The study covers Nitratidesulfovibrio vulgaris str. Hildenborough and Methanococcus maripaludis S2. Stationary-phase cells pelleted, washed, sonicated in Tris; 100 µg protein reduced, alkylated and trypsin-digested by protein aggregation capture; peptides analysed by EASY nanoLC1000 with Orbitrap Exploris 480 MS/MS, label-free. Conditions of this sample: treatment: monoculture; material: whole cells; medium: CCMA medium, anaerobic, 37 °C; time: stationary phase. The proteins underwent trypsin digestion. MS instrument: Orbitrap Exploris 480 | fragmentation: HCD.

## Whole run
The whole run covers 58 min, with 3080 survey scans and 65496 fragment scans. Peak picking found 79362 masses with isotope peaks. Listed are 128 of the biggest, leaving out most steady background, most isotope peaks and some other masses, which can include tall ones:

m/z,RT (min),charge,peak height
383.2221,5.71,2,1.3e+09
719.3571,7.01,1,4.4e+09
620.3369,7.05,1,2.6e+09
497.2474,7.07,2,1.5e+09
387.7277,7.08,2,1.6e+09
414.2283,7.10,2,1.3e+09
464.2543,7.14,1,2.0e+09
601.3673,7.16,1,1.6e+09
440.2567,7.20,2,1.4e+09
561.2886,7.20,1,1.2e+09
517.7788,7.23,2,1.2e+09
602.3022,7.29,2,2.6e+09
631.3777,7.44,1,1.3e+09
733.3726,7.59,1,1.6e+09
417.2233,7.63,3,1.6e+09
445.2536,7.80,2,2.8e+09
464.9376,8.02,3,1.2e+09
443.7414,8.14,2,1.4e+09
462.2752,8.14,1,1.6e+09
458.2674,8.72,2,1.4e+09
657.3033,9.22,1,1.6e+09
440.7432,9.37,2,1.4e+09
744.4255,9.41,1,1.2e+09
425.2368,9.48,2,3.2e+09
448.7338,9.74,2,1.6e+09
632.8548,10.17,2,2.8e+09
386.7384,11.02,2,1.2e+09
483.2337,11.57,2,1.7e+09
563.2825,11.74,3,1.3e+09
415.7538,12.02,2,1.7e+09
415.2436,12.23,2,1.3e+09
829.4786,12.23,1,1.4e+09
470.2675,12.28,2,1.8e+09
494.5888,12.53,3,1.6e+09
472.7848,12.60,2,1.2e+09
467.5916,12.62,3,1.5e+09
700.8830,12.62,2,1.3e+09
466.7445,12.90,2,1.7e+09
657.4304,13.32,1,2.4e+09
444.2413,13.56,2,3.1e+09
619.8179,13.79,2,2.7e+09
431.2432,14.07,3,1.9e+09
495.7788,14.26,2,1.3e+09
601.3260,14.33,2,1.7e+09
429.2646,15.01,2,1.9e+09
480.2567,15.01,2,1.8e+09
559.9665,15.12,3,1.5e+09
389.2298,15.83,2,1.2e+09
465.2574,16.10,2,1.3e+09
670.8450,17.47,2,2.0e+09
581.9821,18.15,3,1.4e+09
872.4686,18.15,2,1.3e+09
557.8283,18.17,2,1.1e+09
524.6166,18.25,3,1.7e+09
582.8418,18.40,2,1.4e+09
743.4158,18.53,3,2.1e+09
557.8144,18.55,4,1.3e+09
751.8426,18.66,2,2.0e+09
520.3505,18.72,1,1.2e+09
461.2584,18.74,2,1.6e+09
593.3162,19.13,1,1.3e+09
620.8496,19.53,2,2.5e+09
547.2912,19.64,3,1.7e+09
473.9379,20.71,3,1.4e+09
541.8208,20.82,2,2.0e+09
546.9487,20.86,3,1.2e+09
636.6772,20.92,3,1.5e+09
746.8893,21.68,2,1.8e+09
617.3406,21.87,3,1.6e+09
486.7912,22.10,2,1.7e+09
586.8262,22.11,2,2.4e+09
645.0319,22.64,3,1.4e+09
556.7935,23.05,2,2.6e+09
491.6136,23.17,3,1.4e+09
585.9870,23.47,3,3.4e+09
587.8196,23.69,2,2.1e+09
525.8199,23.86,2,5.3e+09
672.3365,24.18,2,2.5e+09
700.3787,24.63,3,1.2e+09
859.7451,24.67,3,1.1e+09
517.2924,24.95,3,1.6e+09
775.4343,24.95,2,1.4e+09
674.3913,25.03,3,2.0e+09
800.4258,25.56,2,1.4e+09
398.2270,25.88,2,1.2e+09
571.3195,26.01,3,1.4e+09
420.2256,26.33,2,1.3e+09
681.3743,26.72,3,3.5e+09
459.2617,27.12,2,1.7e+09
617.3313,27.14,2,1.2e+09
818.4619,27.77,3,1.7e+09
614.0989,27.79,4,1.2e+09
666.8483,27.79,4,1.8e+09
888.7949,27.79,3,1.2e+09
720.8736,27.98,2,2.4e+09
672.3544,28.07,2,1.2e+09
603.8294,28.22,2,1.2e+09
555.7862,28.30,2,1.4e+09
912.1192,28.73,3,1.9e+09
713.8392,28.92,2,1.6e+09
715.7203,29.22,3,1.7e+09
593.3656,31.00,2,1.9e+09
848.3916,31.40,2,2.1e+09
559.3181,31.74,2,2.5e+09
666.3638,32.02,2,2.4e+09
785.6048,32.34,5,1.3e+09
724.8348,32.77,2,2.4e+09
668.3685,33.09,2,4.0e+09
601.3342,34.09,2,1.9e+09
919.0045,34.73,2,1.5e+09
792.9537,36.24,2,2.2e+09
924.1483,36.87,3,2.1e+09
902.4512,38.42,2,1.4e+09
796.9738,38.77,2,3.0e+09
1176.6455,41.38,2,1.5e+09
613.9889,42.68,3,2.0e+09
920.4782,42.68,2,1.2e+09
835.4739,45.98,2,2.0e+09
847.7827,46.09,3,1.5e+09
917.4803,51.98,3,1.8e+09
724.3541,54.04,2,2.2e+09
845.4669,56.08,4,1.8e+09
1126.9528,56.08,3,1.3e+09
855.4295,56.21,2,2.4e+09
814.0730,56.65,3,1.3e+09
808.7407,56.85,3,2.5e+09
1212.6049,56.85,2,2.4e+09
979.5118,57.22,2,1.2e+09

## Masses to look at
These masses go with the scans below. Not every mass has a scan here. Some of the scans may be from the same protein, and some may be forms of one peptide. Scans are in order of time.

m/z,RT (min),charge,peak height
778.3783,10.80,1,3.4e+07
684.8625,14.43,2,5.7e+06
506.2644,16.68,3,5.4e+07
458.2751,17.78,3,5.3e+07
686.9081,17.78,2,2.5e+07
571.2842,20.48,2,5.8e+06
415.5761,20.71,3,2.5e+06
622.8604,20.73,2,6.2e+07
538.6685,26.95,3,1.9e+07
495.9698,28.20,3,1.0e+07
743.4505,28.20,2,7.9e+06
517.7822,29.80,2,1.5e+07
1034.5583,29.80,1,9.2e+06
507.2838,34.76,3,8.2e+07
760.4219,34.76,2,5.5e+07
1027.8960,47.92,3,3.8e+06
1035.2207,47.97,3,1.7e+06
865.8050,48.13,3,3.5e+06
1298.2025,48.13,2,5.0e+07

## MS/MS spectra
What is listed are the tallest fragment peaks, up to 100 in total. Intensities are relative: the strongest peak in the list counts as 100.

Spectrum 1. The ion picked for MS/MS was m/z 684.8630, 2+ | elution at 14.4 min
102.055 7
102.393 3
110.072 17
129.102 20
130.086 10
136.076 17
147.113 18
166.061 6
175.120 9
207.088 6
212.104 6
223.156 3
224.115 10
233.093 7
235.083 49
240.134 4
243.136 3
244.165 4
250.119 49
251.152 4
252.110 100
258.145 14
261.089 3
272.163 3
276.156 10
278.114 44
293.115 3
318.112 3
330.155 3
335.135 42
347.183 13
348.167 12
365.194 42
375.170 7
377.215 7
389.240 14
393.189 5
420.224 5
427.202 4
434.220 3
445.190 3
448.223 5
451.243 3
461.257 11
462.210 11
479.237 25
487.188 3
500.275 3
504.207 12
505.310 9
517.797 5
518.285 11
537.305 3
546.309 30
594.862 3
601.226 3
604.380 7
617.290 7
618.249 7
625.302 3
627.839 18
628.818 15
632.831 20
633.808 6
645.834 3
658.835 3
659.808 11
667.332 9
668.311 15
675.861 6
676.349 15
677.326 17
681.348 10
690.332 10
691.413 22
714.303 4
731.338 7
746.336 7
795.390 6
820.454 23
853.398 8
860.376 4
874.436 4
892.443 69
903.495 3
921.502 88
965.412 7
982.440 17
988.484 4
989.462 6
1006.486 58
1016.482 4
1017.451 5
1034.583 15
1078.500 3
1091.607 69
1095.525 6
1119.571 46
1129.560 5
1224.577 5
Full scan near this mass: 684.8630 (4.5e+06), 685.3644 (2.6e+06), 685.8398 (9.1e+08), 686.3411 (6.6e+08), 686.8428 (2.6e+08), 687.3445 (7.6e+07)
Candidate sequences:
* NYGITESVKTTR - 0.99
From: Uncharacterized protein (MMP1498, Q6LX54)
Ions assigned:
* 102.055 = imm(E)
* 136.076 = imm(Y)
* 175.120 = y1+
* 250.119 = a2+
* 261.089 = b2-NH3+
* 272.163 = internal GIT
* 278.114 = b2+
* 318.112 = b3-NH3+
* 335.135 = b3+
* 377.215 = y3+
* 420.224 = a4+
* 448.223 = b4+
* 461.257 = y8++
* 505.310 = y4+
* 517.797 = y9++
* 537.305 = y10-H2O++
* 546.309 = y10++
* 604.380 = y5+
* 627.839 = y11++
* 675.861 = precursor-H2O++
* 676.349 = precursor-NH3++
* 691.413 = y6+
* 820.454 = y7+
* 903.495 = y8-H2O+
* 921.502 = y8+
* 1034.583 = y9+
* 1091.607 = y10+
Probable second peptide in the scan: NHLNPNYELEK, 2+, precursor 685.84. Ions: y1+ 147.113, b2+ 252.110, y2+ 276.156, b3+ 365.194, y3+ 389.240, b4+ 479.237, y4+ 518.285, y5+ 681.348, b6+ 690.332, y6+ 795.390, b7+ 853.398, y7+ 892.443, b8+ 982.440, y8+ 1006.486, b9+ 1095.525, y9+ 1119.571

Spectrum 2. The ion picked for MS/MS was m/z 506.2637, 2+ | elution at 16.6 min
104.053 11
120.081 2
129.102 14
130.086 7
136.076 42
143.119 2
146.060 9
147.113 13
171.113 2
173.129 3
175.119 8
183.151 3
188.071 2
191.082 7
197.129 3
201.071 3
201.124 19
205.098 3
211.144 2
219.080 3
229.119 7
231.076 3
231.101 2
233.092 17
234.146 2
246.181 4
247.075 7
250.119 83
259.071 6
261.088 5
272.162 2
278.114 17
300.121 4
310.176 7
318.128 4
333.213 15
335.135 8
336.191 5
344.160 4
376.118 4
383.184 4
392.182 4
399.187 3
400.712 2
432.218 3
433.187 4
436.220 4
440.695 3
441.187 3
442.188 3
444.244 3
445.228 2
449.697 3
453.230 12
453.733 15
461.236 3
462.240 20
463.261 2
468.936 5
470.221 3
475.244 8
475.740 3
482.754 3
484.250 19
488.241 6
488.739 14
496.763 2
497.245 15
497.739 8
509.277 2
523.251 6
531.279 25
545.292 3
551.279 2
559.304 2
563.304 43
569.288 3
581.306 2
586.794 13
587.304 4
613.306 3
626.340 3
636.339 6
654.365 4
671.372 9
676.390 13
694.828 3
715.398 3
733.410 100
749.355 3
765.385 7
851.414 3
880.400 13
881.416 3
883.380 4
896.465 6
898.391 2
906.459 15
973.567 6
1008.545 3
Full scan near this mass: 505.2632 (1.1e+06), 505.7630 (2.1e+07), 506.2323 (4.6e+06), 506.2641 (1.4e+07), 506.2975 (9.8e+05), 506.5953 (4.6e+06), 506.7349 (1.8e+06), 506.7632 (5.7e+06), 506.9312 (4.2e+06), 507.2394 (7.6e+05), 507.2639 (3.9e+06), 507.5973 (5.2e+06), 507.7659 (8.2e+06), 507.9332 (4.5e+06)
Candidate sequences:
* NYGITESVK picked at isotope +1 - 0.99
From: Uncharacterized protein (MMP1498, Q6LX54)
Ions assigned:
* 129.102 = y1-H2O+
* 130.086 = y1-NH3+
* 136.076 = imm(Y)
* 143.119 = internal GI-CO
* 147.113 = y1+
* 171.113 = internal GI
* 246.181 = y2+
* 250.119 = a2+
* 261.088 = b2-NH3+
* 272.162 = internal GIT
* 278.114 = b2+
* 300.121 = internal TES-H2O
* 318.128 = internal TES
* 333.213 = y3+
* 335.135 = b3+
* 444.244 = y4-H2O+
* 445.228 = y4-NH3+
* 497.245 = precursor-NH3++
* 545.292 = y5-H2O+
* 563.304 = y5+
* 676.390 = y6+
* 715.398 = y7-H2O+
* 733.410 = y7+
* 896.465 = y8+

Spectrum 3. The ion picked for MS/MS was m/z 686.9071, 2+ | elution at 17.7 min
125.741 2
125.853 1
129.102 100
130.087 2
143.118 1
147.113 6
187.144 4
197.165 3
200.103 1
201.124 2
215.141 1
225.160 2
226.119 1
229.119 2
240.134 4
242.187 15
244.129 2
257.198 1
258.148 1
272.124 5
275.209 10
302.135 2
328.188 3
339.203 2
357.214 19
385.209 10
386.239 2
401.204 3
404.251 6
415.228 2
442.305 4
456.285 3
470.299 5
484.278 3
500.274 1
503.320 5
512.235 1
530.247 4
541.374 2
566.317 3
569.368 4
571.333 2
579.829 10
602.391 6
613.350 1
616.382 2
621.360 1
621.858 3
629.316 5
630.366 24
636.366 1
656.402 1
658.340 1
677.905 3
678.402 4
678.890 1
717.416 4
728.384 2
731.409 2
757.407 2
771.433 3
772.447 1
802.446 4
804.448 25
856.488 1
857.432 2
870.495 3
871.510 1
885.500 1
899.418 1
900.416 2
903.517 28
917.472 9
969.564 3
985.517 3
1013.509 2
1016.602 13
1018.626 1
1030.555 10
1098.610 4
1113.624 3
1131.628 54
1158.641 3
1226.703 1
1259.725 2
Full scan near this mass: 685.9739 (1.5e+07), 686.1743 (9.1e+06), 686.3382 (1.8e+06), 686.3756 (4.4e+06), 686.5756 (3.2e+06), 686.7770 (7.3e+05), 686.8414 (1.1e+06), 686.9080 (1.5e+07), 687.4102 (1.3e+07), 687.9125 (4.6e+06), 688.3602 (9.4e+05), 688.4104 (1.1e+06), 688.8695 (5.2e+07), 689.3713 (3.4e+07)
Candidate sequences:
* IKDIVSDVVEKK - 0.99
From: Uncharacterized protein (MMP1498, Q6LX54)
Ions assigned:
* 129.102 = y1-H2O+
* 130.087 = y1-NH3+
* 147.113 = y1+
* 201.124 = internal DI-CO
* 225.160 = b2-NH3+
* 229.119 = internal DI
* 240.134 = internal EK-H2O
* 242.187 = b2+
* 244.129 = internal KD
* 257.198 = y2-H2O+
* 258.148 = internal EK
* 275.209 = y2+
* 302.135 = internal VSD
* 328.188 = internal DIV
* 339.203 = b3-H2O+
* 357.214 = b3+
* 386.239 = y3-H2O+
* 401.204 = internal VSDV
* 404.251 = y3+
* 442.305 = a4+
* 456.285 = internal KDIV
* 470.299 = b4+
* 503.320 = y4+
* 541.374 = a5+
* 566.317 = y10++
* 569.368 = b5+
* 602.391 = y5+
* 621.360 = y11-H2O++
* 621.858 = y11-NH3++
* 630.366 = y11++
* 656.402 = b6+
* 677.905 = precursor-H2O++
* 678.402 = precursor-H2O++ isotope
* 717.416 = y6+
* 771.433 = b7+
* 804.448 = y7+
* 870.495 = b8+
* 885.500 = y8-H2O+
* 903.517 = y8+
* 969.564 = b9+
* 1016.602 = y9+
* 1098.610 = b10+
* 1113.624 = y10-H2O+
* 1131.628 = y10+
* 1226.703 = b11+
* 1259.725 = y11+
Probable second peptide in the scan: TLKLDADLERAK, 2+, precursor 686.90. Ions: b2+ 215.141, y5+ 616.382, y6+ 731.409, b7+ 757.407, y7+ 802.446, y8+ 917.472, y9+ 1030.555

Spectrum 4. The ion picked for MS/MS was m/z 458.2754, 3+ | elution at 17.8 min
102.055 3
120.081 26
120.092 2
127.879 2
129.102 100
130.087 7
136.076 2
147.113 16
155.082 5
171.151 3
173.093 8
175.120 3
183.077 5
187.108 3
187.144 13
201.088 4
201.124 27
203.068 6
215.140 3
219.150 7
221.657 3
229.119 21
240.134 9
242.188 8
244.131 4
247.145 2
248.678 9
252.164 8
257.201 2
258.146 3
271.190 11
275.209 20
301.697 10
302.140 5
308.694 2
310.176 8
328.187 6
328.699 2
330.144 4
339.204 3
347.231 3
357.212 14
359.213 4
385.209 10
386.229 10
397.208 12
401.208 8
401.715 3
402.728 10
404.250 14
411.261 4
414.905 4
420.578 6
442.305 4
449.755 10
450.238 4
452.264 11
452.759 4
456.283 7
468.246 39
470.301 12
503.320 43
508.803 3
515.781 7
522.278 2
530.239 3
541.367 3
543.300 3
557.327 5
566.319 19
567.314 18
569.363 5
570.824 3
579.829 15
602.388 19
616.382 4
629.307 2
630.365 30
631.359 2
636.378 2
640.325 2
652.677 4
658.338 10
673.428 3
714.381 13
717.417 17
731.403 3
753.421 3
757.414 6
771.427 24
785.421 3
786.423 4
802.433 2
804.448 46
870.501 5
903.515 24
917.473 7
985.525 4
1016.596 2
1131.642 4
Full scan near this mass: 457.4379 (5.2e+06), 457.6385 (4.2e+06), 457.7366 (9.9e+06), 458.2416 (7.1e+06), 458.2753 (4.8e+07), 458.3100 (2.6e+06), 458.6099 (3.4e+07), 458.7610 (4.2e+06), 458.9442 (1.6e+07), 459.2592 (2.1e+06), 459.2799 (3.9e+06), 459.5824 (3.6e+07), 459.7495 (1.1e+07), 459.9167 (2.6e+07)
The same neutral mass as scan 3, in a different charge state and at about the same time. Shared peaks include scan 3's y5+, y6+, y7+, y8+, y9+, y10+, y10++ and y11++.
Candidate sequences:
* IKDIVSDVVEKK - 0.99
From: Uncharacterized protein (MMP1498, Q6LX54)
Ions assigned:
* 102.055 = imm(E)
* 129.102 = y1-H2O+
* 130.087 = y1-NH3+
* 147.113 = y1+
* 187.108 = internal VS
* 201.124 = internal DI-CO
* 203.068 = internal SD
* 229.119 = internal DI
* 240.134 = internal EK-H2O
* 242.188 = b2+
* 244.131 = internal KD
* 252.164 = y4++
* 258.146 = internal EK
* 275.209 = y2+
* 301.697 = y5++
* 328.187 = internal DIV
* 328.699 = b6++
* 339.204 = b3-H2O+
* 357.212 = b3+
* 359.213 = y6++
* 402.728 = y7++
* 404.250 = y3+
* 420.578 = y11+++
* 442.305 = a4+
* 452.264 = y8++
* 456.283 = internal KDIV
* 470.301 = b4+
* 503.320 = y4+
* 508.803 = y9++
* 566.319 = y10++
* 569.363 = b5+
* 602.388 = y5+
* 630.365 = y11++
* 717.417 = y6+
* 753.421 = b7-H2O+
* 771.427 = b7+
* 804.448 = y7+
* 870.501 = b8+
* 903.515 = y8+
* 1016.596 = y9+
* 1131.642 = y10+
Probable second peptide in the scan: EAFVASYK, 2+, precursor 457.74. Ions: b2+ 201.088, y2+ 310.176, y3+ 397.208, y4+ 468.246, y5+ 567.314, y6+ 714.381, y7+ 785.421

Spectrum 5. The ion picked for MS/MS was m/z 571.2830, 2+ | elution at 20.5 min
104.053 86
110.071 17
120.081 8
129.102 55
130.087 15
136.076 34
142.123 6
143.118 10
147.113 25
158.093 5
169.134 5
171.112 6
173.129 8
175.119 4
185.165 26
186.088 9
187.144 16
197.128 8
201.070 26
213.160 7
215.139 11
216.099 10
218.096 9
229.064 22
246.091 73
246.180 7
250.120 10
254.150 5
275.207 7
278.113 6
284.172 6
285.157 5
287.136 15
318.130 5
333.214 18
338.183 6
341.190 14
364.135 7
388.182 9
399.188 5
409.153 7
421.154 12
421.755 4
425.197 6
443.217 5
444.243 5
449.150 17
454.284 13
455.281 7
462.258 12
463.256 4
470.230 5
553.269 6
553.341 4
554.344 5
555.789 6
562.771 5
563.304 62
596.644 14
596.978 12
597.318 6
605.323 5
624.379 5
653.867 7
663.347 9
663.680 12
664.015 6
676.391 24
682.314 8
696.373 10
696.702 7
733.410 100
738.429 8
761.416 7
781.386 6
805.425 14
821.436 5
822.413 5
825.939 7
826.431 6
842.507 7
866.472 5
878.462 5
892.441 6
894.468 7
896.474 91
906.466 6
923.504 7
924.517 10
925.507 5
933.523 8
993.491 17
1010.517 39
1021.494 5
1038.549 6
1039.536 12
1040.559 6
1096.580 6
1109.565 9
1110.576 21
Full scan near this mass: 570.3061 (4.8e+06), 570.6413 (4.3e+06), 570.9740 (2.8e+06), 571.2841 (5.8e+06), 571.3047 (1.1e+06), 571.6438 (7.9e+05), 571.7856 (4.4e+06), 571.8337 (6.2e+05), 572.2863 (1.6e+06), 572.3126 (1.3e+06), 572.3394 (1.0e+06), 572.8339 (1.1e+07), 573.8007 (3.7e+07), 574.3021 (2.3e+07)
Candidate sequences:
* MNYGITESVK - 0.99
From: Uncharacterized protein (MMP1498, Q6LX54)
Ions assigned:
* 104.053 = imm(M)
* 129.102 = y1-H2O+
* 130.087 = y1-NH3+
* 136.076 = imm(Y)
* 143.118 = internal GI-CO
* 147.113 = y1+
* 171.112 = internal GI
* 187.144 = internal IT-CO
* 197.128 = internal IT-H2O
* 215.139 = internal IT
* 218.096 = a2+
* 229.064 = b2-NH3+
* 246.091 = b2+
* 246.180 = y2+
* 250.120 = internal NY-CO
* 278.113 = internal NY
* 318.130 = internal TES
* 333.214 = y3+
* 409.153 = b3+
* 444.243 = y4-H2O+
* 449.150 = b4-NH3+
* 462.258 = y4+
* 562.771 = precursor-NH3++
* 563.304 = y5+
* 676.391 = y6+
* 733.410 = y7+
* 878.462 = y8-H2O+
* 896.474 = y8+
* 993.491 = y9-NH3+
* 1010.517 = y9+

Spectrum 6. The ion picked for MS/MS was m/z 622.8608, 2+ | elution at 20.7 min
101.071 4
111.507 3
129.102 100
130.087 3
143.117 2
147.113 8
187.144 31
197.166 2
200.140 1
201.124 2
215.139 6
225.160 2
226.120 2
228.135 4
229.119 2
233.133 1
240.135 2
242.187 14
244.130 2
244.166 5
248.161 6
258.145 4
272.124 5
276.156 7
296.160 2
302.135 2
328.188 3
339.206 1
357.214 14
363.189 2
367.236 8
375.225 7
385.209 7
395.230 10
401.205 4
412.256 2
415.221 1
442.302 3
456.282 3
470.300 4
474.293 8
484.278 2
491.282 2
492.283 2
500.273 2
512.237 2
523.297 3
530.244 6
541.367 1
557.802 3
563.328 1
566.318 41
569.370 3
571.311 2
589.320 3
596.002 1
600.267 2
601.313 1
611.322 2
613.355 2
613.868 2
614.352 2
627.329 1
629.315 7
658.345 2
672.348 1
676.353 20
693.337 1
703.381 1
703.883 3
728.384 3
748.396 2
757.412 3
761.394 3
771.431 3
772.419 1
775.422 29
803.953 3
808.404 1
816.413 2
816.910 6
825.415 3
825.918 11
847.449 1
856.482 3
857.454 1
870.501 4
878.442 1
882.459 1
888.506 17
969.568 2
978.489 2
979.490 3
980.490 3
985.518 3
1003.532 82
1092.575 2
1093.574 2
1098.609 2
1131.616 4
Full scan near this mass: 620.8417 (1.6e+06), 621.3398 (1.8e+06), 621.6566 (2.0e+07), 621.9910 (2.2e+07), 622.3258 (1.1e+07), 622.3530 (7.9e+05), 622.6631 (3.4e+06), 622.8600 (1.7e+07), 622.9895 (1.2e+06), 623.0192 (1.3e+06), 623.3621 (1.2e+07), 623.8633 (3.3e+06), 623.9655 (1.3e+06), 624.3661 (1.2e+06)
Relative to scan 3, the neutral mass is about 128.09 Da lighter. Recurring here: that scan's b3+, b4+, b5+, b7+, b8+, b9+, b10+ and y1+. Moved by the same mass: that scan's y3+ to 276.156 (y2+ here), y4+ to 375.225 (y3+ here), y5+ to 474.293 (y4+ here), y6+ to 589.320 (y5+ here), y7+ to 676.353 (y6+ here).
Candidate sequences:
* IKDIVSDVVEK - 0.99
From: Uncharacterized protein (MMP1498, Q6LX54)
Ions assigned:
* 129.102 = y1-H2O+
* 130.087 = y1-NH3+
* 147.113 = y1+
* 201.124 = internal DI-CO
* 225.160 = b2-NH3+
* 229.119 = internal DI
* 242.187 = b2+
* 244.130 = internal KD
* 258.145 = y2-H2O+
* 276.156 = y2+
* 302.135 = internal VSD
* 328.188 = internal DIV
* 339.206 = b3-H2O+
* 357.214 = b3+
* 375.225 = y3+
* 401.205 = internal VSDV
* 415.221 = internal DIVS
* 442.302 = a4+
* 456.282 = y4-H2O+
* 470.300 = b4+
* 474.293 = y4+
* 557.802 = y10-NH3++
* 566.318 = y10++
* 569.370 = b5+
* 571.311 = y5-H2O+
* 589.320 = y5+
* 614.352 = precursor-NH3++
* 658.345 = y6-H2O+
* 676.353 = y6+
* 757.412 = y7-H2O+
* 771.431 = b7+
* 775.422 = y7+
* 870.501 = b8+
* 888.506 = y8+
* 969.568 = b9+
* 985.518 = y9-H2O+
* 1003.532 = y9+
* 1098.609 = b10+
Probable second peptide in the scan: TIEDGQKITEWAKDTK, 3+, precursor 621.66. Ions: b2+ 215.139, y2+ 248.161, y3+ 363.189, y4+ 491.282, y6+ 748.396, y8+ 978.489

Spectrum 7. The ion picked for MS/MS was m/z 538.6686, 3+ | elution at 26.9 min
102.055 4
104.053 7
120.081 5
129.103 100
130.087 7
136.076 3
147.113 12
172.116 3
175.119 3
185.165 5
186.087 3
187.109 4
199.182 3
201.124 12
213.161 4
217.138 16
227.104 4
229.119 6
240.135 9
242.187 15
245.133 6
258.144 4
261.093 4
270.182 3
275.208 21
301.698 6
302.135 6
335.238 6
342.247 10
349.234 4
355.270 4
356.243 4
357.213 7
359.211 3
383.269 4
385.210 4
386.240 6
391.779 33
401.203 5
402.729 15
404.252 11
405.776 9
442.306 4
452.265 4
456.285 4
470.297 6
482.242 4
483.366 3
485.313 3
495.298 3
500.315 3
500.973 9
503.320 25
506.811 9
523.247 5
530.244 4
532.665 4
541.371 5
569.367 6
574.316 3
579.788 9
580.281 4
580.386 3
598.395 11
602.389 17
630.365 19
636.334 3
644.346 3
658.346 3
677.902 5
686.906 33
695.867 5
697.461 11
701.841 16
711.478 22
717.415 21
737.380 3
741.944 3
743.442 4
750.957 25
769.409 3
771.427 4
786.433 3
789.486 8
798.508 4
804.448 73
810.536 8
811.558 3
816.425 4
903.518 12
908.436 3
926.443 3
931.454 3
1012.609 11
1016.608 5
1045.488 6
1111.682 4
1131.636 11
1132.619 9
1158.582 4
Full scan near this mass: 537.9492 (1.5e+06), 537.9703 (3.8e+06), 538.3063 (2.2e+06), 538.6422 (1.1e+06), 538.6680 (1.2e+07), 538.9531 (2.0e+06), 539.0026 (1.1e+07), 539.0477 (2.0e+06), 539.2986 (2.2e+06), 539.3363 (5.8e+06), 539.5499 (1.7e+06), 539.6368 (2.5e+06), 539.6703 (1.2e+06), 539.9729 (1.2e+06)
Relative to scan 4, the neutral mass is about 241.18 Da heavier. Recurring here: scan 4's y6++, y7+, y7++, y8+, y8++, y9+, y10+ and y11++. Moved by the same mass: that scan's b3+ to 598.395 (b5+ here), b4+ to 711.478 (b6+ here), b5+ to 810.536 (b7+ here), b7+ to 1012.609 (b9+ here), b8+ to 1111.682 (b10+ here).
Candidate sequences:
* IKIKDIVSDVVEKK - 0.99
From: Uncharacterized protein (MMP1498, Q6LX54)
Ions assigned:
* 102.055 = imm(E)
* 129.103 = y1-H2O+
* 130.087 = y1-NH3+
* 147.113 = y1+
* 185.165 = internal IV-CO
* 187.109 = internal VS
* 201.124 = internal DI-CO
* 213.161 = internal IV
* 229.119 = internal DI
* 240.135 = internal EK-H2O
* 242.187 = b2+
* 258.144 = internal EK
* 275.208 = y2+
* 301.698 = y5++
* 302.135 = internal VSD
* 355.270 = b3+
* 356.243 = b6++
* 357.213 = internal IKD
* 359.211 = y6++
* 386.240 = y3-H2O+
* 401.203 = internal VSDV
* 402.729 = y7++
* 404.252 = y3+
* 405.776 = b7++
* 452.265 = y8++
* 456.285 = internal KDIV
* 470.297 = internal IKDI
* 483.366 = b4+
* 485.313 = y4-H2O+
* 500.973 = y13+++
* 503.320 = y4+
* 506.811 = b9++
* 532.665 = precursor-H2O+++
* 580.386 = b5-H2O+
* 598.395 = b5+
* 602.389 = y5+
* 630.365 = y11++
* 677.902 = y12-H2O++
* 686.906 = y12++
* 711.478 = b6+
* 717.415 = y6+
* 741.944 = y13-H2O++
* 750.957 = y13++
* 786.433 = y7-H2O+
* 804.448 = y7+
* 810.536 = b7+
* 903.518 = y8+
* 1012.609 = b9+
* 1016.608 = y9+
* 1111.682 = b10+
* 1131.636 = y10+

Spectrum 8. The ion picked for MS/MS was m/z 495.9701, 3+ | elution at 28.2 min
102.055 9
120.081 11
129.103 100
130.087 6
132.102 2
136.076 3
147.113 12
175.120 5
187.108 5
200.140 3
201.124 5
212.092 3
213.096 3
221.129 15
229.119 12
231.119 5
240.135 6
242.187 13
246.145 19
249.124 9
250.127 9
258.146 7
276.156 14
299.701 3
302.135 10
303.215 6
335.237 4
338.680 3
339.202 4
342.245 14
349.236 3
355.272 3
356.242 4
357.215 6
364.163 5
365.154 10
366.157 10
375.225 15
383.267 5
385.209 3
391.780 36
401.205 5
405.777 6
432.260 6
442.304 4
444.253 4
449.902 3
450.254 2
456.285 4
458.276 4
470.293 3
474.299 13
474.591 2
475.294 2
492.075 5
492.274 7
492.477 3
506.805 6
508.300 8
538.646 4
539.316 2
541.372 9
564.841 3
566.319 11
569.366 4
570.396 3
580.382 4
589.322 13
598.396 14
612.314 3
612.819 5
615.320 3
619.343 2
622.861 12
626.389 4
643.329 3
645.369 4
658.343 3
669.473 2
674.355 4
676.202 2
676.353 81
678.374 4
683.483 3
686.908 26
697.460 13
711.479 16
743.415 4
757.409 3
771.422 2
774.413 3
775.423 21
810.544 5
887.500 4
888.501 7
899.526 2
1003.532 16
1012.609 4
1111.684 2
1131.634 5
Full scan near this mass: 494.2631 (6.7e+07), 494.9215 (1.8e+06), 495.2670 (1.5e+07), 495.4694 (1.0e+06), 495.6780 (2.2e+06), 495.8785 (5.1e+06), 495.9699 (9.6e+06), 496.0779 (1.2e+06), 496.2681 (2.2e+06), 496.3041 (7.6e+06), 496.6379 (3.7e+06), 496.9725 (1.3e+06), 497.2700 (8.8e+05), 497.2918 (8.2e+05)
Compared with scan 7, the neutral mass is about 128.10 Da lighter. Recurring here: that scan's b6+, b6++, b7+, b7++, b9+, b9++, b10+ and y1+. Moved by the same mass: that scan's y3+ to 276.156 (y2+ here), y4+ to 375.225 (y3+ here), y5+ to 474.299 (y4+ here), y6+ to 589.322 (y5+ here), y7+ to 676.353 (y6+ here).
Candidate sequences:
* IKIKDIVSDVVEK - 0.99
From: Uncharacterized protein (MMP1498, Q6LX54)
Ions assigned:
* 102.055 = imm(E)
* 129.103 = y1-H2O+
* 130.087 = y1-NH3+
* 147.113 = y1+
* 187.108 = internal VS
* 201.124 = internal DI-CO
* 229.119 = internal DI
* 242.187 = b2+
* 258.146 = y2-H2O+
* 276.156 = y2+
* 299.701 = b5++
* 302.135 = internal VSD
* 338.680 = y6++
* 355.272 = b3+
* 356.242 = b6++
* 357.215 = y3-H2O+
* 375.225 = y3+
* 401.205 = internal VSDV
* 405.777 = b7++
* 456.285 = y4-H2O+
* 458.276 = y12+++
* 474.299 = y4+
* 506.805 = b9++
* 566.319 = y10++
* 570.396 = a5+
* 580.382 = b5-H2O+
* 589.322 = y5+
* 598.396 = b5+
* 622.861 = y11++
* 658.343 = y6-H2O+
* 676.353 = y6+
* 683.483 = a6+
* 686.908 = y12++
* 711.479 = b6+
* 757.409 = y7-H2O+
* 775.423 = y7+
* 810.544 = b7+
* 888.501 = y8+
* 1003.532 = y9+
* 1012.609 = b9+
* 1111.684 = b10+
* 1131.634 = y10+

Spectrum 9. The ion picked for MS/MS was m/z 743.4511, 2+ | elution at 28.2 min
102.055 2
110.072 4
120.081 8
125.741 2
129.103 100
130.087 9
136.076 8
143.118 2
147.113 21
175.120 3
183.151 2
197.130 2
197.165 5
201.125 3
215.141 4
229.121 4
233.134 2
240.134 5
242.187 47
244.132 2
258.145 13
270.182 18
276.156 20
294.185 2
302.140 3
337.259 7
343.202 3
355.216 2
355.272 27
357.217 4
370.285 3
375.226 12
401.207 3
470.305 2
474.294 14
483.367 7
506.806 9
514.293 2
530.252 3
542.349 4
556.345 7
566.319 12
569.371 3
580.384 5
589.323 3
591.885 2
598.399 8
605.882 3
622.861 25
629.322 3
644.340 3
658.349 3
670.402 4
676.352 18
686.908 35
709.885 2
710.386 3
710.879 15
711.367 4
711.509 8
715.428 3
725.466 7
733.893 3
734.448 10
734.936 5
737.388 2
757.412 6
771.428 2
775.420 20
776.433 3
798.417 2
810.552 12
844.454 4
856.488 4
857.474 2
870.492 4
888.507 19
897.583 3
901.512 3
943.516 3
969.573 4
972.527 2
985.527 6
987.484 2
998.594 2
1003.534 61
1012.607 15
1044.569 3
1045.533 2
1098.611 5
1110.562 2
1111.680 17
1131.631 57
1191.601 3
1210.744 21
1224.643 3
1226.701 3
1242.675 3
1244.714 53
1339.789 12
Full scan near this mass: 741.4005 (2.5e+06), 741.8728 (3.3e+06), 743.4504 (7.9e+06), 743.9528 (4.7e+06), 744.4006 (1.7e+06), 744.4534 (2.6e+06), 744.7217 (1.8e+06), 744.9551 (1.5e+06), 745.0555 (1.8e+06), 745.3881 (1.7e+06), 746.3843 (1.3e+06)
Same neutral mass as scan 8, in a different charge state and at about the same time. The peaks in common include scan 8's y6+, y7+, y8+, y9+, y10+, y10++, y11++ and y12++.
Candidate sequences:
* IKIKDIVSDVVEK - 0.99
From: Uncharacterized protein (MMP1498, Q6LX54)
Ions assigned:
* 102.055 = imm(E)
* 129.103 = y1-H2O+
* 130.087 = y1-NH3+
* 147.113 = y1+
* 201.125 = internal DI-CO
* 229.121 = internal DI
* 242.187 = b2+
* 244.132 = internal KD
* 258.145 = y2-H2O+
* 276.156 = y2+
* 337.259 = b3-H2O+
* 355.272 = b3+
* 357.217 = y3-H2O+
* 370.285 = internal KIK
* 375.226 = y3+
* 401.207 = internal VSDV
* 474.294 = y4+
* 483.367 = b4+
* 506.806 = b9++
* 556.345 = b10++
* 566.319 = y10++
* 580.384 = b5-H2O+
* 589.323 = y5+
* 598.399 = b5+
* 605.882 = b11++
* 622.861 = y11++
* 658.349 = y6-H2O+
* 670.402 = b12++
* 676.352 = y6+
* 686.908 = y12++
* 734.448 = precursor-H2O++
* 734.936 = precursor-NH3++
* 757.412 = y7-H2O+
* 775.420 = y7+
* 810.552 = b7+
* 870.492 = y8-H2O+
* 888.507 = y8+
* 897.583 = b8+
* 985.527 = y9-H2O+
* 1003.534 = y9+
* 1012.607 = b9+
* 1111.680 = b10+
* 1131.631 = y10+
* 1210.744 = b11+
* 1226.701 = y11-H2O+
* 1244.714 = y11+
* 1339.789 = b12+

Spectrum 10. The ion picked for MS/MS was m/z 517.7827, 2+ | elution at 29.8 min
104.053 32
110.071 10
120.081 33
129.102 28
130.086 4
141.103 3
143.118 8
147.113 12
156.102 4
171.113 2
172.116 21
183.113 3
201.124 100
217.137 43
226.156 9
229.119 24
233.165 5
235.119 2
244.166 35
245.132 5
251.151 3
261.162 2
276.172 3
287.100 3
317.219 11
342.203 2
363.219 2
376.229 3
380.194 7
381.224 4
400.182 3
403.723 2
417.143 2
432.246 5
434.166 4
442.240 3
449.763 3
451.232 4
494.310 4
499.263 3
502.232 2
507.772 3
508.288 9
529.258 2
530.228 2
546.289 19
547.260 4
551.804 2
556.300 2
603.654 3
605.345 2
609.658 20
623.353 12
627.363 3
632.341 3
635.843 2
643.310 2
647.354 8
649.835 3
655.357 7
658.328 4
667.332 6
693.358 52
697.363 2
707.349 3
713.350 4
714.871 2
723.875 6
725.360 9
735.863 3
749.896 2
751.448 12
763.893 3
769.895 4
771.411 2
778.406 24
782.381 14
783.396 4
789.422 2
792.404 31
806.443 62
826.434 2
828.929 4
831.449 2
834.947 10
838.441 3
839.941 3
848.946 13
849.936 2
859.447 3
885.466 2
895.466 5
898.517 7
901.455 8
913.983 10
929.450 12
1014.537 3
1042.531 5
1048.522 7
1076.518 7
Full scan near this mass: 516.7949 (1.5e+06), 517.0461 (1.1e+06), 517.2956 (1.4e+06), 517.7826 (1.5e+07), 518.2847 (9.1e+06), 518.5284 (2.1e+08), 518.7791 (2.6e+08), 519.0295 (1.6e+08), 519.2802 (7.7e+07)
Candidate sequences:
* DILFNDGIK - 0.99
From: Uncharacterized protein (MMP1498, Q6LX54)
Ions assigned:
* 120.081 = imm(F)
* 129.102 = y1-H2O+
* 130.086 = y1-NH3+
* 147.113 = y1+
* 201.124 = a2+
* 229.119 = b2+
* 287.100 = internal NDG
* 317.219 = y3+
* 342.203 = b3+
* 400.182 = internal NDGI
* 403.723 = y7++
* 432.246 = y4+
* 434.166 = internal FNDG
* 529.258 = y5-NH3+
* 546.289 = y5+
* 693.358 = y6+
* 789.422 = y7-NH3+
* 806.443 = y7+
Probable second peptide in the scan: MLGIDRGPEGFFKELHPK, 4+, precursor 518.53. Ions: y2+ 244.166, b2+ 245.132, y3+ 381.224, y4+ 494.310, y5+ 623.353, y6+ 751.448, y7+ 898.517

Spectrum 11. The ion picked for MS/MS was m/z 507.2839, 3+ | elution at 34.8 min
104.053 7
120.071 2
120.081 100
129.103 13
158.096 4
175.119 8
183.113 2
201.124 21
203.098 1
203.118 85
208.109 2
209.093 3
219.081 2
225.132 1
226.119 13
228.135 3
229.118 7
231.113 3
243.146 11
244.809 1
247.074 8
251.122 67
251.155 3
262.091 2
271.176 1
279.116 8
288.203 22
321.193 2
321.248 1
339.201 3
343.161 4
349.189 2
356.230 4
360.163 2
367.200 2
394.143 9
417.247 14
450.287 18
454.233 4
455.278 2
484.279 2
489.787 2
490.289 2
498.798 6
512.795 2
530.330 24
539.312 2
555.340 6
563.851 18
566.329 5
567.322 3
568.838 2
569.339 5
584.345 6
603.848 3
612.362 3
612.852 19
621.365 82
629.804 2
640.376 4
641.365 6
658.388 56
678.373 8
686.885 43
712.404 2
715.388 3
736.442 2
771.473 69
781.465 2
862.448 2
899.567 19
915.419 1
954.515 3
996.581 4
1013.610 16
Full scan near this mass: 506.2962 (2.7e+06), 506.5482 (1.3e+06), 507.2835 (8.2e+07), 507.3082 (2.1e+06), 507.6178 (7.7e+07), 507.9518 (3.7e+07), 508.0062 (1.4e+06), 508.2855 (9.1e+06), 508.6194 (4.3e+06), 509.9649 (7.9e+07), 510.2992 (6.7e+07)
Candidate sequences:
* FMDLNKLQLELR - 0.99
From: Uncharacterized protein (MMP1498, Q6LX54)
Ions assigned:
* 104.053 = imm(M)
* 120.081 = imm(F)
* 175.119 = y1+
* 201.124 = internal DL-CO
* 219.081 = internal MD-CO
* 228.135 = internal LN
* 229.118 = internal DL
* 243.146 = internal NK
* 247.074 = internal MD
* 251.122 = a2+
* 271.176 = y2-NH3+
* 279.116 = b2+
* 288.203 = y2+
* 343.161 = internal DLN
* 356.230 = internal LNK
* 394.143 = b3+
* 417.247 = y3+
* 450.287 = y7++
* 484.279 = internal LQLE
* 498.798 = y8-NH3++
* 530.330 = y4+
* 555.340 = y9-NH3++
* 563.851 = y9++
* 612.362 = y10-H2O++
* 612.852 = y10-NH3++
* 621.365 = y10++
* 640.376 = y5-H2O+
* 641.365 = y5-NH3+
* 658.388 = y5+
* 678.373 = y11-NH3++
* 686.885 = y11++
* 771.473 = y6+
* 862.448 = b7+
* 899.567 = y7+
* 996.581 = y8-NH3+
* 1013.610 = y8+

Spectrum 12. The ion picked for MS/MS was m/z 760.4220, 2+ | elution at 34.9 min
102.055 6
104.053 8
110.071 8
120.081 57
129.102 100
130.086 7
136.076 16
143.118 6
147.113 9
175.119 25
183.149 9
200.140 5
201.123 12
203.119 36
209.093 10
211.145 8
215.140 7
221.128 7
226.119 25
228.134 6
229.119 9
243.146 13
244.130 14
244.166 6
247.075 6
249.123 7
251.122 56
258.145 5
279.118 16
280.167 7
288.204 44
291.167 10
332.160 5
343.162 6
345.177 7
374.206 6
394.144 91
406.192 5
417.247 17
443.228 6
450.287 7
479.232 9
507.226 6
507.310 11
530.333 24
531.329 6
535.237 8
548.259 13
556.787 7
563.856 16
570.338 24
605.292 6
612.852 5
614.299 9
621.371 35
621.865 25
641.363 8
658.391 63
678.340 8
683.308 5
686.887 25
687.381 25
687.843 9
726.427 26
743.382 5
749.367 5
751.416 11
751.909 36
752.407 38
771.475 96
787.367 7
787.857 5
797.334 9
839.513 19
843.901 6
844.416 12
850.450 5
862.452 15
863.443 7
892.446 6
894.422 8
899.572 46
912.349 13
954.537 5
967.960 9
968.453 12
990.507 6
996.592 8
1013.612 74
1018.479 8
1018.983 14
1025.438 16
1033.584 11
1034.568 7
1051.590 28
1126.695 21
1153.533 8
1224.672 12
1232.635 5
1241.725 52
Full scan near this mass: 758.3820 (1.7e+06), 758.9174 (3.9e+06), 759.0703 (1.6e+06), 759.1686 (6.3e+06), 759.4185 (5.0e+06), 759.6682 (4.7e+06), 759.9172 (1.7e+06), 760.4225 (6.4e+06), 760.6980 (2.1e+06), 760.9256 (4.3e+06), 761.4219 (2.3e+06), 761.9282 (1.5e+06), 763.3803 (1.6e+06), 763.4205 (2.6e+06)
Same neutral mass as scan 11, in a different charge state and at about the same time. Shared peaks include that scan's y5+, y6+, y7+, y7++, y8+, y9++, y10++ and y11++.
Candidate sequences:
* FMDLNKLQLELR - 0.99
From: Uncharacterized protein (MMP1498, Q6LX54)
Ions assigned:
* 102.055 = imm(E)
* 104.053 = imm(M)
* 120.081 = imm(F)
* 175.119 = y1+
* 200.140 = internal LN-CO
* 201.123 = internal DL-CO
* 228.134 = internal LN
* 229.119 = internal DL
* 243.146 = internal NK
* 247.075 = internal MD
* 251.122 = a2+
* 279.118 = b2+
* 288.204 = y2+
* 343.162 = internal DLN
* 394.144 = b3+
* 417.247 = y3+
* 450.287 = y7++
* 479.232 = a4+
* 507.226 = b4+
* 507.310 = y8++
* 530.333 = y4+
* 563.856 = y9++
* 612.852 = y10-NH3++
* 621.371 = y10++
* 641.363 = y5-NH3+
* 658.391 = y5+
* 686.887 = y11++
* 749.367 = b6+
* 751.416 = precursor-H2O++
* 751.909 = precursor-NH3++
* 752.407 = precursor-NH3++ isotope
* 771.475 = y6+
* 862.452 = b7+
* 899.572 = y7+
* 990.507 = b8+
* 996.592 = y8-NH3+
* 1013.612 = y8+
* 1126.695 = y9+
* 1232.635 = b10+
* 1241.725 = y10+

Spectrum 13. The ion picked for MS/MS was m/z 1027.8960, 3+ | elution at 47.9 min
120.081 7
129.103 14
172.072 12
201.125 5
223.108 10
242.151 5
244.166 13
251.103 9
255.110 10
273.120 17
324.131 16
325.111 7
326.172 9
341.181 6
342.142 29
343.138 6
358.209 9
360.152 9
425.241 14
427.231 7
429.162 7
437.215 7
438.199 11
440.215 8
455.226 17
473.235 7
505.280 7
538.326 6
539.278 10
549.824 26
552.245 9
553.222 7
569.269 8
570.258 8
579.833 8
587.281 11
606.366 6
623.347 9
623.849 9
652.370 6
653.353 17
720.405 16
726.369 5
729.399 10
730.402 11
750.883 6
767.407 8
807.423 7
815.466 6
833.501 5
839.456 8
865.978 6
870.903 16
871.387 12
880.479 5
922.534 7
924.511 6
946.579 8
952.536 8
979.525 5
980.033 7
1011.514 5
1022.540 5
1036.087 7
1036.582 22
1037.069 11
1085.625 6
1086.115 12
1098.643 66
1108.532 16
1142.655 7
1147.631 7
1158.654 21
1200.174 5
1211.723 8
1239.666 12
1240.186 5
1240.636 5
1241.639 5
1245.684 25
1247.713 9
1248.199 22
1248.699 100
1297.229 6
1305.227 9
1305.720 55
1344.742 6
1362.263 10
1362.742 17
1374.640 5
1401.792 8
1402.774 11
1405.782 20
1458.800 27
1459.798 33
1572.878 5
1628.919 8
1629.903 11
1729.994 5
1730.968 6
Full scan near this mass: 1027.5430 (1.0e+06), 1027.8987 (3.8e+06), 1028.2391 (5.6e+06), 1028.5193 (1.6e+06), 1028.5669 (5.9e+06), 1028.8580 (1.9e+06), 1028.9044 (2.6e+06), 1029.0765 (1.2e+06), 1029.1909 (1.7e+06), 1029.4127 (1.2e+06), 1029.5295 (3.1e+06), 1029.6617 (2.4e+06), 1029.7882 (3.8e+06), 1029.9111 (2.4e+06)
Candidate sequences:
* NGTSINPDLVIDLTGIGGVSPDLISKFNPK - 0.99
From: Uncharacterized protein (MMP1498, Q6LX54)
Ions assigned:
* 120.081 = imm(F)
* 129.103 = y1-H2O+
* 172.072 = b2+
* 244.166 = y2+
* 255.110 = b3-H2O+
* 273.120 = b3+
* 326.172 = internal PDL
* 341.181 = y3-NH3+
* 342.142 = b4-H2O+
* 358.209 = y3+
* 360.152 = b4+
* 425.241 = internal PDLV
* 440.215 = internal INPD
* 455.226 = b5-H2O+
* 473.235 = b5+
* 505.280 = y4+
* 538.326 = internal PDLVI
* 569.269 = b6-H2O+
* 570.258 = b6-NH3+
* 579.833 = y10++
* 587.281 = b6+
* 623.347 = y11++
* 623.849 = y11++ isotope
* 653.353 = internal PDLVID
* 720.405 = y6+
* 815.466 = y7-H2O+
* 833.501 = y7+
* 946.579 = y8+
* 979.525 = y19++
* 980.033 = y19++ isotope
* 1011.514 = b10+
* 1036.087 = y20++
* 1085.625 = y21++
* 1158.654 = y10+
* 1239.666 = y24-NH3++
* 1245.684 = y11+
* 1248.199 = y24++
* 1305.227 = y25++
* 1344.742 = y12+
* 1362.742 = b27++
* 1401.792 = y13+
* 1458.800 = y14+
* 1459.798 = y14+ isotope
* 1628.919 = y16+

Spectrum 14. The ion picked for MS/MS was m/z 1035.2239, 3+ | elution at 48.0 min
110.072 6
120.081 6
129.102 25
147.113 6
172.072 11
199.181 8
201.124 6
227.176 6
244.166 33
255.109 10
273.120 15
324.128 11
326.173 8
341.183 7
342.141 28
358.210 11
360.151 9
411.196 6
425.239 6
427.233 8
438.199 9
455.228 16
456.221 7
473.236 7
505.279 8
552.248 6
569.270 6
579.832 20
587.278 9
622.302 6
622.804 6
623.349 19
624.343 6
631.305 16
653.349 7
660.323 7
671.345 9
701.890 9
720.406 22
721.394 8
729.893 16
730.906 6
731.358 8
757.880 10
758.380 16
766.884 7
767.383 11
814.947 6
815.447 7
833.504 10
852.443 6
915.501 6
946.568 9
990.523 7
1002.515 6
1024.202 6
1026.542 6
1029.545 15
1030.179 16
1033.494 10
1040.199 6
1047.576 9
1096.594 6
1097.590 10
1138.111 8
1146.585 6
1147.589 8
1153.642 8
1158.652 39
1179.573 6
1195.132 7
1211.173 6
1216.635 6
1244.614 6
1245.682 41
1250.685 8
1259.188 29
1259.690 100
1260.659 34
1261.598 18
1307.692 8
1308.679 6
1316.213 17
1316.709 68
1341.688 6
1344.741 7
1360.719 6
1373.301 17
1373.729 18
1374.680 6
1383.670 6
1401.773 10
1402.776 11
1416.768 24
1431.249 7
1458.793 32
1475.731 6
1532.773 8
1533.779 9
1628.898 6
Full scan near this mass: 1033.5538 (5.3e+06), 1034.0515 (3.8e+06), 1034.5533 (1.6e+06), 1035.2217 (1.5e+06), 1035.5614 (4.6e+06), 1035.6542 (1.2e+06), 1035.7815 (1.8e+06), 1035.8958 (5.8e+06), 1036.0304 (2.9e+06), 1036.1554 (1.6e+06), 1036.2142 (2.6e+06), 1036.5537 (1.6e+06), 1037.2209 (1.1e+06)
Compared with scan 13, this peptide measures about 21.98 Da heavier. Shared peaks include scan 13's y10+, y10++, y11+, y11++, y12+, y13+, y14+ and y16+. Moved by the same mass, divided by the ion's charge: that scan's b10+ to 1033.494, b27++ to 1373.729, y24++ to 1259.188, y25++ to 1316.213.
Candidate sequences:
* NGTSINPDLVIDLTGIGGVSPDLISKFNPK with a sodium ion in place of a proton (+21.982 Da); the site is not settled - 0.90
From: Uncharacterized protein (MMP1498, Q6LX54)
Ions assigned:
* 120.081 = imm(F)
* 129.102 = y1-H2O+
* 147.113 = y1+
* 172.072 = b2+
* 199.181 = internal LI-CO
* 201.124 = internal SI
* 227.176 = internal LI
* 244.166 = y2+
* 255.109 = b3-H2O+
* 273.120 = b3+
* 326.173 = internal PDL
* 341.183 = y3-NH3+
* 342.141 = b4-H2O+
* 358.210 = y3+
* 360.151 = b4+
* 455.228 = b5-H2O+
* 473.236 = b5+
* 505.279 = y4+
* 569.270 = b6-H2O+
* 579.832 = y10++
* 587.278 = b6+
* 623.349 = y11++
* 720.406 = y6+
* 721.394 = y14-NH3++
* 729.893 = y14++
* 814.947 = y16++
* 815.447 = y16++ isotope
* 833.504 = y7+
* 946.568 = y8+
* 1029.545 = precursor-NH3+++
* 1033.494 = b10+
* 1146.585 = b11+
* 1147.589 = b11+ isotope
* 1158.652 = y10+
* 1245.682 = y11+
* 1250.685 = y24-NH3++
* 1259.188 = y24++
* 1261.598 = b12+
* 1307.692 = y25-NH3++
* 1316.213 = y25++
* 1344.741 = y12+
* 1373.729 = b27++
* 1374.680 = b13+
* 1401.773 = y13+
* 1402.776 = y13+ isotope
* 1458.793 = y14+
* 1475.731 = b14+
* 1532.773 = b15+
* 1533.779 = b15+ isotope
* 1628.898 = y16+

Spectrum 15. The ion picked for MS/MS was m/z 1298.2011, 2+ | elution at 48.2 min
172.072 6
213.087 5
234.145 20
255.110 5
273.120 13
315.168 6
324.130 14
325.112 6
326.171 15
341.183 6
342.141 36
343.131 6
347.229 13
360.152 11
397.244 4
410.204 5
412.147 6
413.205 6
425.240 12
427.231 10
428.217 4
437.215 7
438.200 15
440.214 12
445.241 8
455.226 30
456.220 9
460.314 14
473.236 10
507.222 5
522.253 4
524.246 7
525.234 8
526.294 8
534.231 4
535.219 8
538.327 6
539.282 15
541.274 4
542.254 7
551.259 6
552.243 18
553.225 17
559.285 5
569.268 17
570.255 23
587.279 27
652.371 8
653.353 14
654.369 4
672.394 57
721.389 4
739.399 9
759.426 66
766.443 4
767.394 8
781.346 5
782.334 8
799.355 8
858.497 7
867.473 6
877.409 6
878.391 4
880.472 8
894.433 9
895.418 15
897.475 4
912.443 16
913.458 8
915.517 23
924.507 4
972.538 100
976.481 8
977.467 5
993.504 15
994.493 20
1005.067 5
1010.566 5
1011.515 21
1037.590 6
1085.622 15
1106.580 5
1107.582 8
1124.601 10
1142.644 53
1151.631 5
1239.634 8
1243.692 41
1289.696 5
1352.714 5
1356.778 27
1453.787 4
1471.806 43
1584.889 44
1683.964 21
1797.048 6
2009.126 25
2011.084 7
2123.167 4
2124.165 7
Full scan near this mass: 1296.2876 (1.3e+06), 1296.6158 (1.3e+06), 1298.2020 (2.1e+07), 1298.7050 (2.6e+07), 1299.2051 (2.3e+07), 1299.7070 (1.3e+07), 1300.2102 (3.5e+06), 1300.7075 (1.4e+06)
Against scan 13, this peptide measures about 486.28 Da lighter. Recurring here: scan 13's b2+, b3+, b4+, b5+, b6+ and b10+. Shifted by that mass, divided by the ion's charge: scan 13's y7+ to 347.229 (y3+ here), y13+ to 915.517 (y9+ here), y14+ to 972.538 (y10+ here), y16+ to 1142.644 (y12+ here), y24++ to 1005.067 (y20++ here).
Candidate sequences:
* NGTSINPDLVIDLTGIGGVSPDLISK - 0.99
From: Uncharacterized protein (MMP1498, Q6LX54)
Ions assigned:
* 172.072 = b2+
* 213.087 = internal PD
* 234.145 = y2+
* 255.110 = b3-H2O+
* 273.120 = b3+
* 315.168 = internal SIN
* 326.171 = internal PDL
* 341.183 = internal GVSP
* 342.141 = b4-H2O+
* 347.229 = y3+
* 360.152 = b4+
* 413.205 = internal SPDL
* 425.240 = internal PDLV
* 440.214 = internal INPD
* 445.241 = a5+
* 455.226 = b5-H2O+
* 460.314 = y4+
* 473.236 = b5+
* 538.327 = internal PDLVI
* 559.285 = a6+
* 569.268 = b6-H2O+
* 570.255 = b6-NH3+
* 587.279 = b6+
* 653.353 = internal PDLVID
* 672.394 = y6+
* 759.426 = y7+
* 781.346 = b8-H2O+
* 782.334 = b8-NH3+
* 799.355 = b8+
* 858.497 = y8+
* 894.433 = b9-H2O+
* 895.418 = b9-NH3+
* 912.443 = b9+
* 915.517 = y9+
* 972.538 = y10+
* 993.504 = b10-H2O+
* 994.493 = b10-NH3+
* 1005.067 = y20++
* 1011.515 = b10+
* 1085.622 = y11+
* 1106.580 = b11-H2O+
* 1124.601 = b11+
* 1142.644 = y12+
* 1239.634 = b12+
* 1243.692 = y13+
* 1289.696 = precursor-NH3++
* 1352.714 = b13+
* 1356.778 = y14+
* 1453.787 = y15-H2O+
* 1471.806 = y15+
* 1584.889 = y16+
* 1683.964 = y17+
* 1797.048 = y18+
* 2009.126 = y20+
* 2123.167 = y21+
* 2124.165 = y21+ isotope

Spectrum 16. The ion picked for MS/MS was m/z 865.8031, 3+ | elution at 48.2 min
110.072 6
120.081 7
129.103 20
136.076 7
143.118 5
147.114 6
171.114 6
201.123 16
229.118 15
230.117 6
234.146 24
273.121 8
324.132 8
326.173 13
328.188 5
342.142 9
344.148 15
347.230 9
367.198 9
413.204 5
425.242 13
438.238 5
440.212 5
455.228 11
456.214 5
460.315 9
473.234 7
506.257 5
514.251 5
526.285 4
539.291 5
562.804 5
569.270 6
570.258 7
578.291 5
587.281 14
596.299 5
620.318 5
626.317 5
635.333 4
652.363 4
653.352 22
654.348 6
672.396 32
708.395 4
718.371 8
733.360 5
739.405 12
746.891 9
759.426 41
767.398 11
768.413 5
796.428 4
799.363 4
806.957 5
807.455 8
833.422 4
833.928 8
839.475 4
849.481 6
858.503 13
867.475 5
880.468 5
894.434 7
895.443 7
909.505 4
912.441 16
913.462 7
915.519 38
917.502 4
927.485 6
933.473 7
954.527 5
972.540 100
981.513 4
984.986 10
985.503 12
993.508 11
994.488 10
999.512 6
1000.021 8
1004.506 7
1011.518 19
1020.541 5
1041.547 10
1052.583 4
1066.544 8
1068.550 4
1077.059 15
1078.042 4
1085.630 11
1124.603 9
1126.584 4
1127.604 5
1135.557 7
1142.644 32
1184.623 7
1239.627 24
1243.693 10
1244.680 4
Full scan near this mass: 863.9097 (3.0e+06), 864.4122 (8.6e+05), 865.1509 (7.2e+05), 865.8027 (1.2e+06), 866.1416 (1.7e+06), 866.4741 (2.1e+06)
The same neutral mass as scan 15, at another charge and at about the same time. The peaks in common include scan 15's y6+, y7+, y8+, y9+, y10+, y11+, y12+ and y13+.
Candidate sequences:
* NGTSINPDLVIDLTGIGGVSPDLISK - 0.99
From: Uncharacterized protein (MMP1498, Q6LX54)
Ions assigned:
* 129.103 = y1-H2O+
* 143.118 = internal GI-CO
* 147.114 = y1+
* 171.114 = internal GI
* 201.123 = internal SI
* 229.118 = internal DL
* 234.146 = y2+
* 273.121 = b3+
* 326.173 = internal PDL
* 328.188 = y6-NH3++
* 342.142 = b4-H2O+
* 347.230 = y3+
* 413.204 = internal SPDL
* 425.242 = internal PDLV
* 455.228 = b5-H2O+
* 456.214 = b5-NH3+
* 460.315 = y4+
* 473.234 = b5+
* 526.285 = internal PDLIS
* 569.270 = b6-H2O+
* 570.258 = b6-NH3+
* 587.281 = b6+
* 653.352 = internal PDLVID
* 672.396 = y6+
* 759.426 = y7+
* 799.363 = b8+
* 858.503 = y8+
* 894.434 = b9-H2O+
* 895.443 = b9-H2O+ isotope
* 912.441 = b9+
* 915.519 = y9+
* 954.527 = y10-H2O+
* 972.540 = y10+
* 993.508 = b10-H2O+
* 994.488 = b10-NH3+
* 1011.518 = b10+
* 1085.630 = y11+
* 1124.603 = b11+
* 1142.644 = y12+
* 1239.627 = b12+
* 1243.693 = y13+

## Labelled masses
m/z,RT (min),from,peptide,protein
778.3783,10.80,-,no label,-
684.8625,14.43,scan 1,NYGITESVKTTR,Uncharacterized protein (Q6LX54)
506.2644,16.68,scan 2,NYGITESVK picked at isotope +1,Uncharacterized protein (Q6LX54)
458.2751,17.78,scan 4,IKDIVSDVVEKK,Uncharacterized protein (Q6LX54)
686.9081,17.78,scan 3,IKDIVSDVVEKK,Uncharacterized protein (Q6LX54)
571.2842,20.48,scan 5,MNYGITESVK,Uncharacterized protein (Q6LX54)
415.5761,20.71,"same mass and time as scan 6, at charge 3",IKDIVSDVVEK,Uncharacterized protein (Q6LX54)
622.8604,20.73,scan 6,IKDIVSDVVEK,Uncharacterized protein (Q6LX54)
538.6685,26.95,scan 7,IKIKDIVSDVVEKK,Uncharacterized protein (Q6LX54)
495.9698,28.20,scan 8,IKIKDIVSDVVEK,Uncharacterized protein (Q6LX54)
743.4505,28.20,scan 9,IKIKDIVSDVVEK,Uncharacterized protein (Q6LX54)
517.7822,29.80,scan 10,DILFNDGIK,Uncharacterized protein (Q6LX54)
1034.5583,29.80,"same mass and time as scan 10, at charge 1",DILFNDGIK,Uncharacterized protein (Q6LX54)
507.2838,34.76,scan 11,FMDLNKLQLELR,Uncharacterized protein (Q6LX54)
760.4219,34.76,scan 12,FMDLNKLQLELR,Uncharacterized protein (Q6LX54)
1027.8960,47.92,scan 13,NGTSINPDLVIDLTGIGGVSPDLISKFNPK,Uncharacterized protein (Q6LX54)
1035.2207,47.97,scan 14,"NGTSINPDLVIDLTGIGGVSPDLISKFNPK and a sodium ion in place of a proton (+21.982 Da), position not fixed by the fragments",Uncharacterized protein (Q6LX54)
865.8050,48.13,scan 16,NGTSINPDLVIDLTGIGGVSPDLISK,Uncharacterized protein (Q6LX54)
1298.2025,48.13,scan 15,NGTSINPDLVIDLTGIGGVSPDLISK,Uncharacterized protein (Q6LX54)

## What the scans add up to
- Scans 1, 2, 3, 4, 5, 6, 7, 8, 9, 10, 11, 12, 13, 14, 15 and 16: 11 peptides of Uncharacterized protein (MMP1498, Q6LX54). These scans cover residues 1-13, 16-29 and 79-129 of its 260 residues.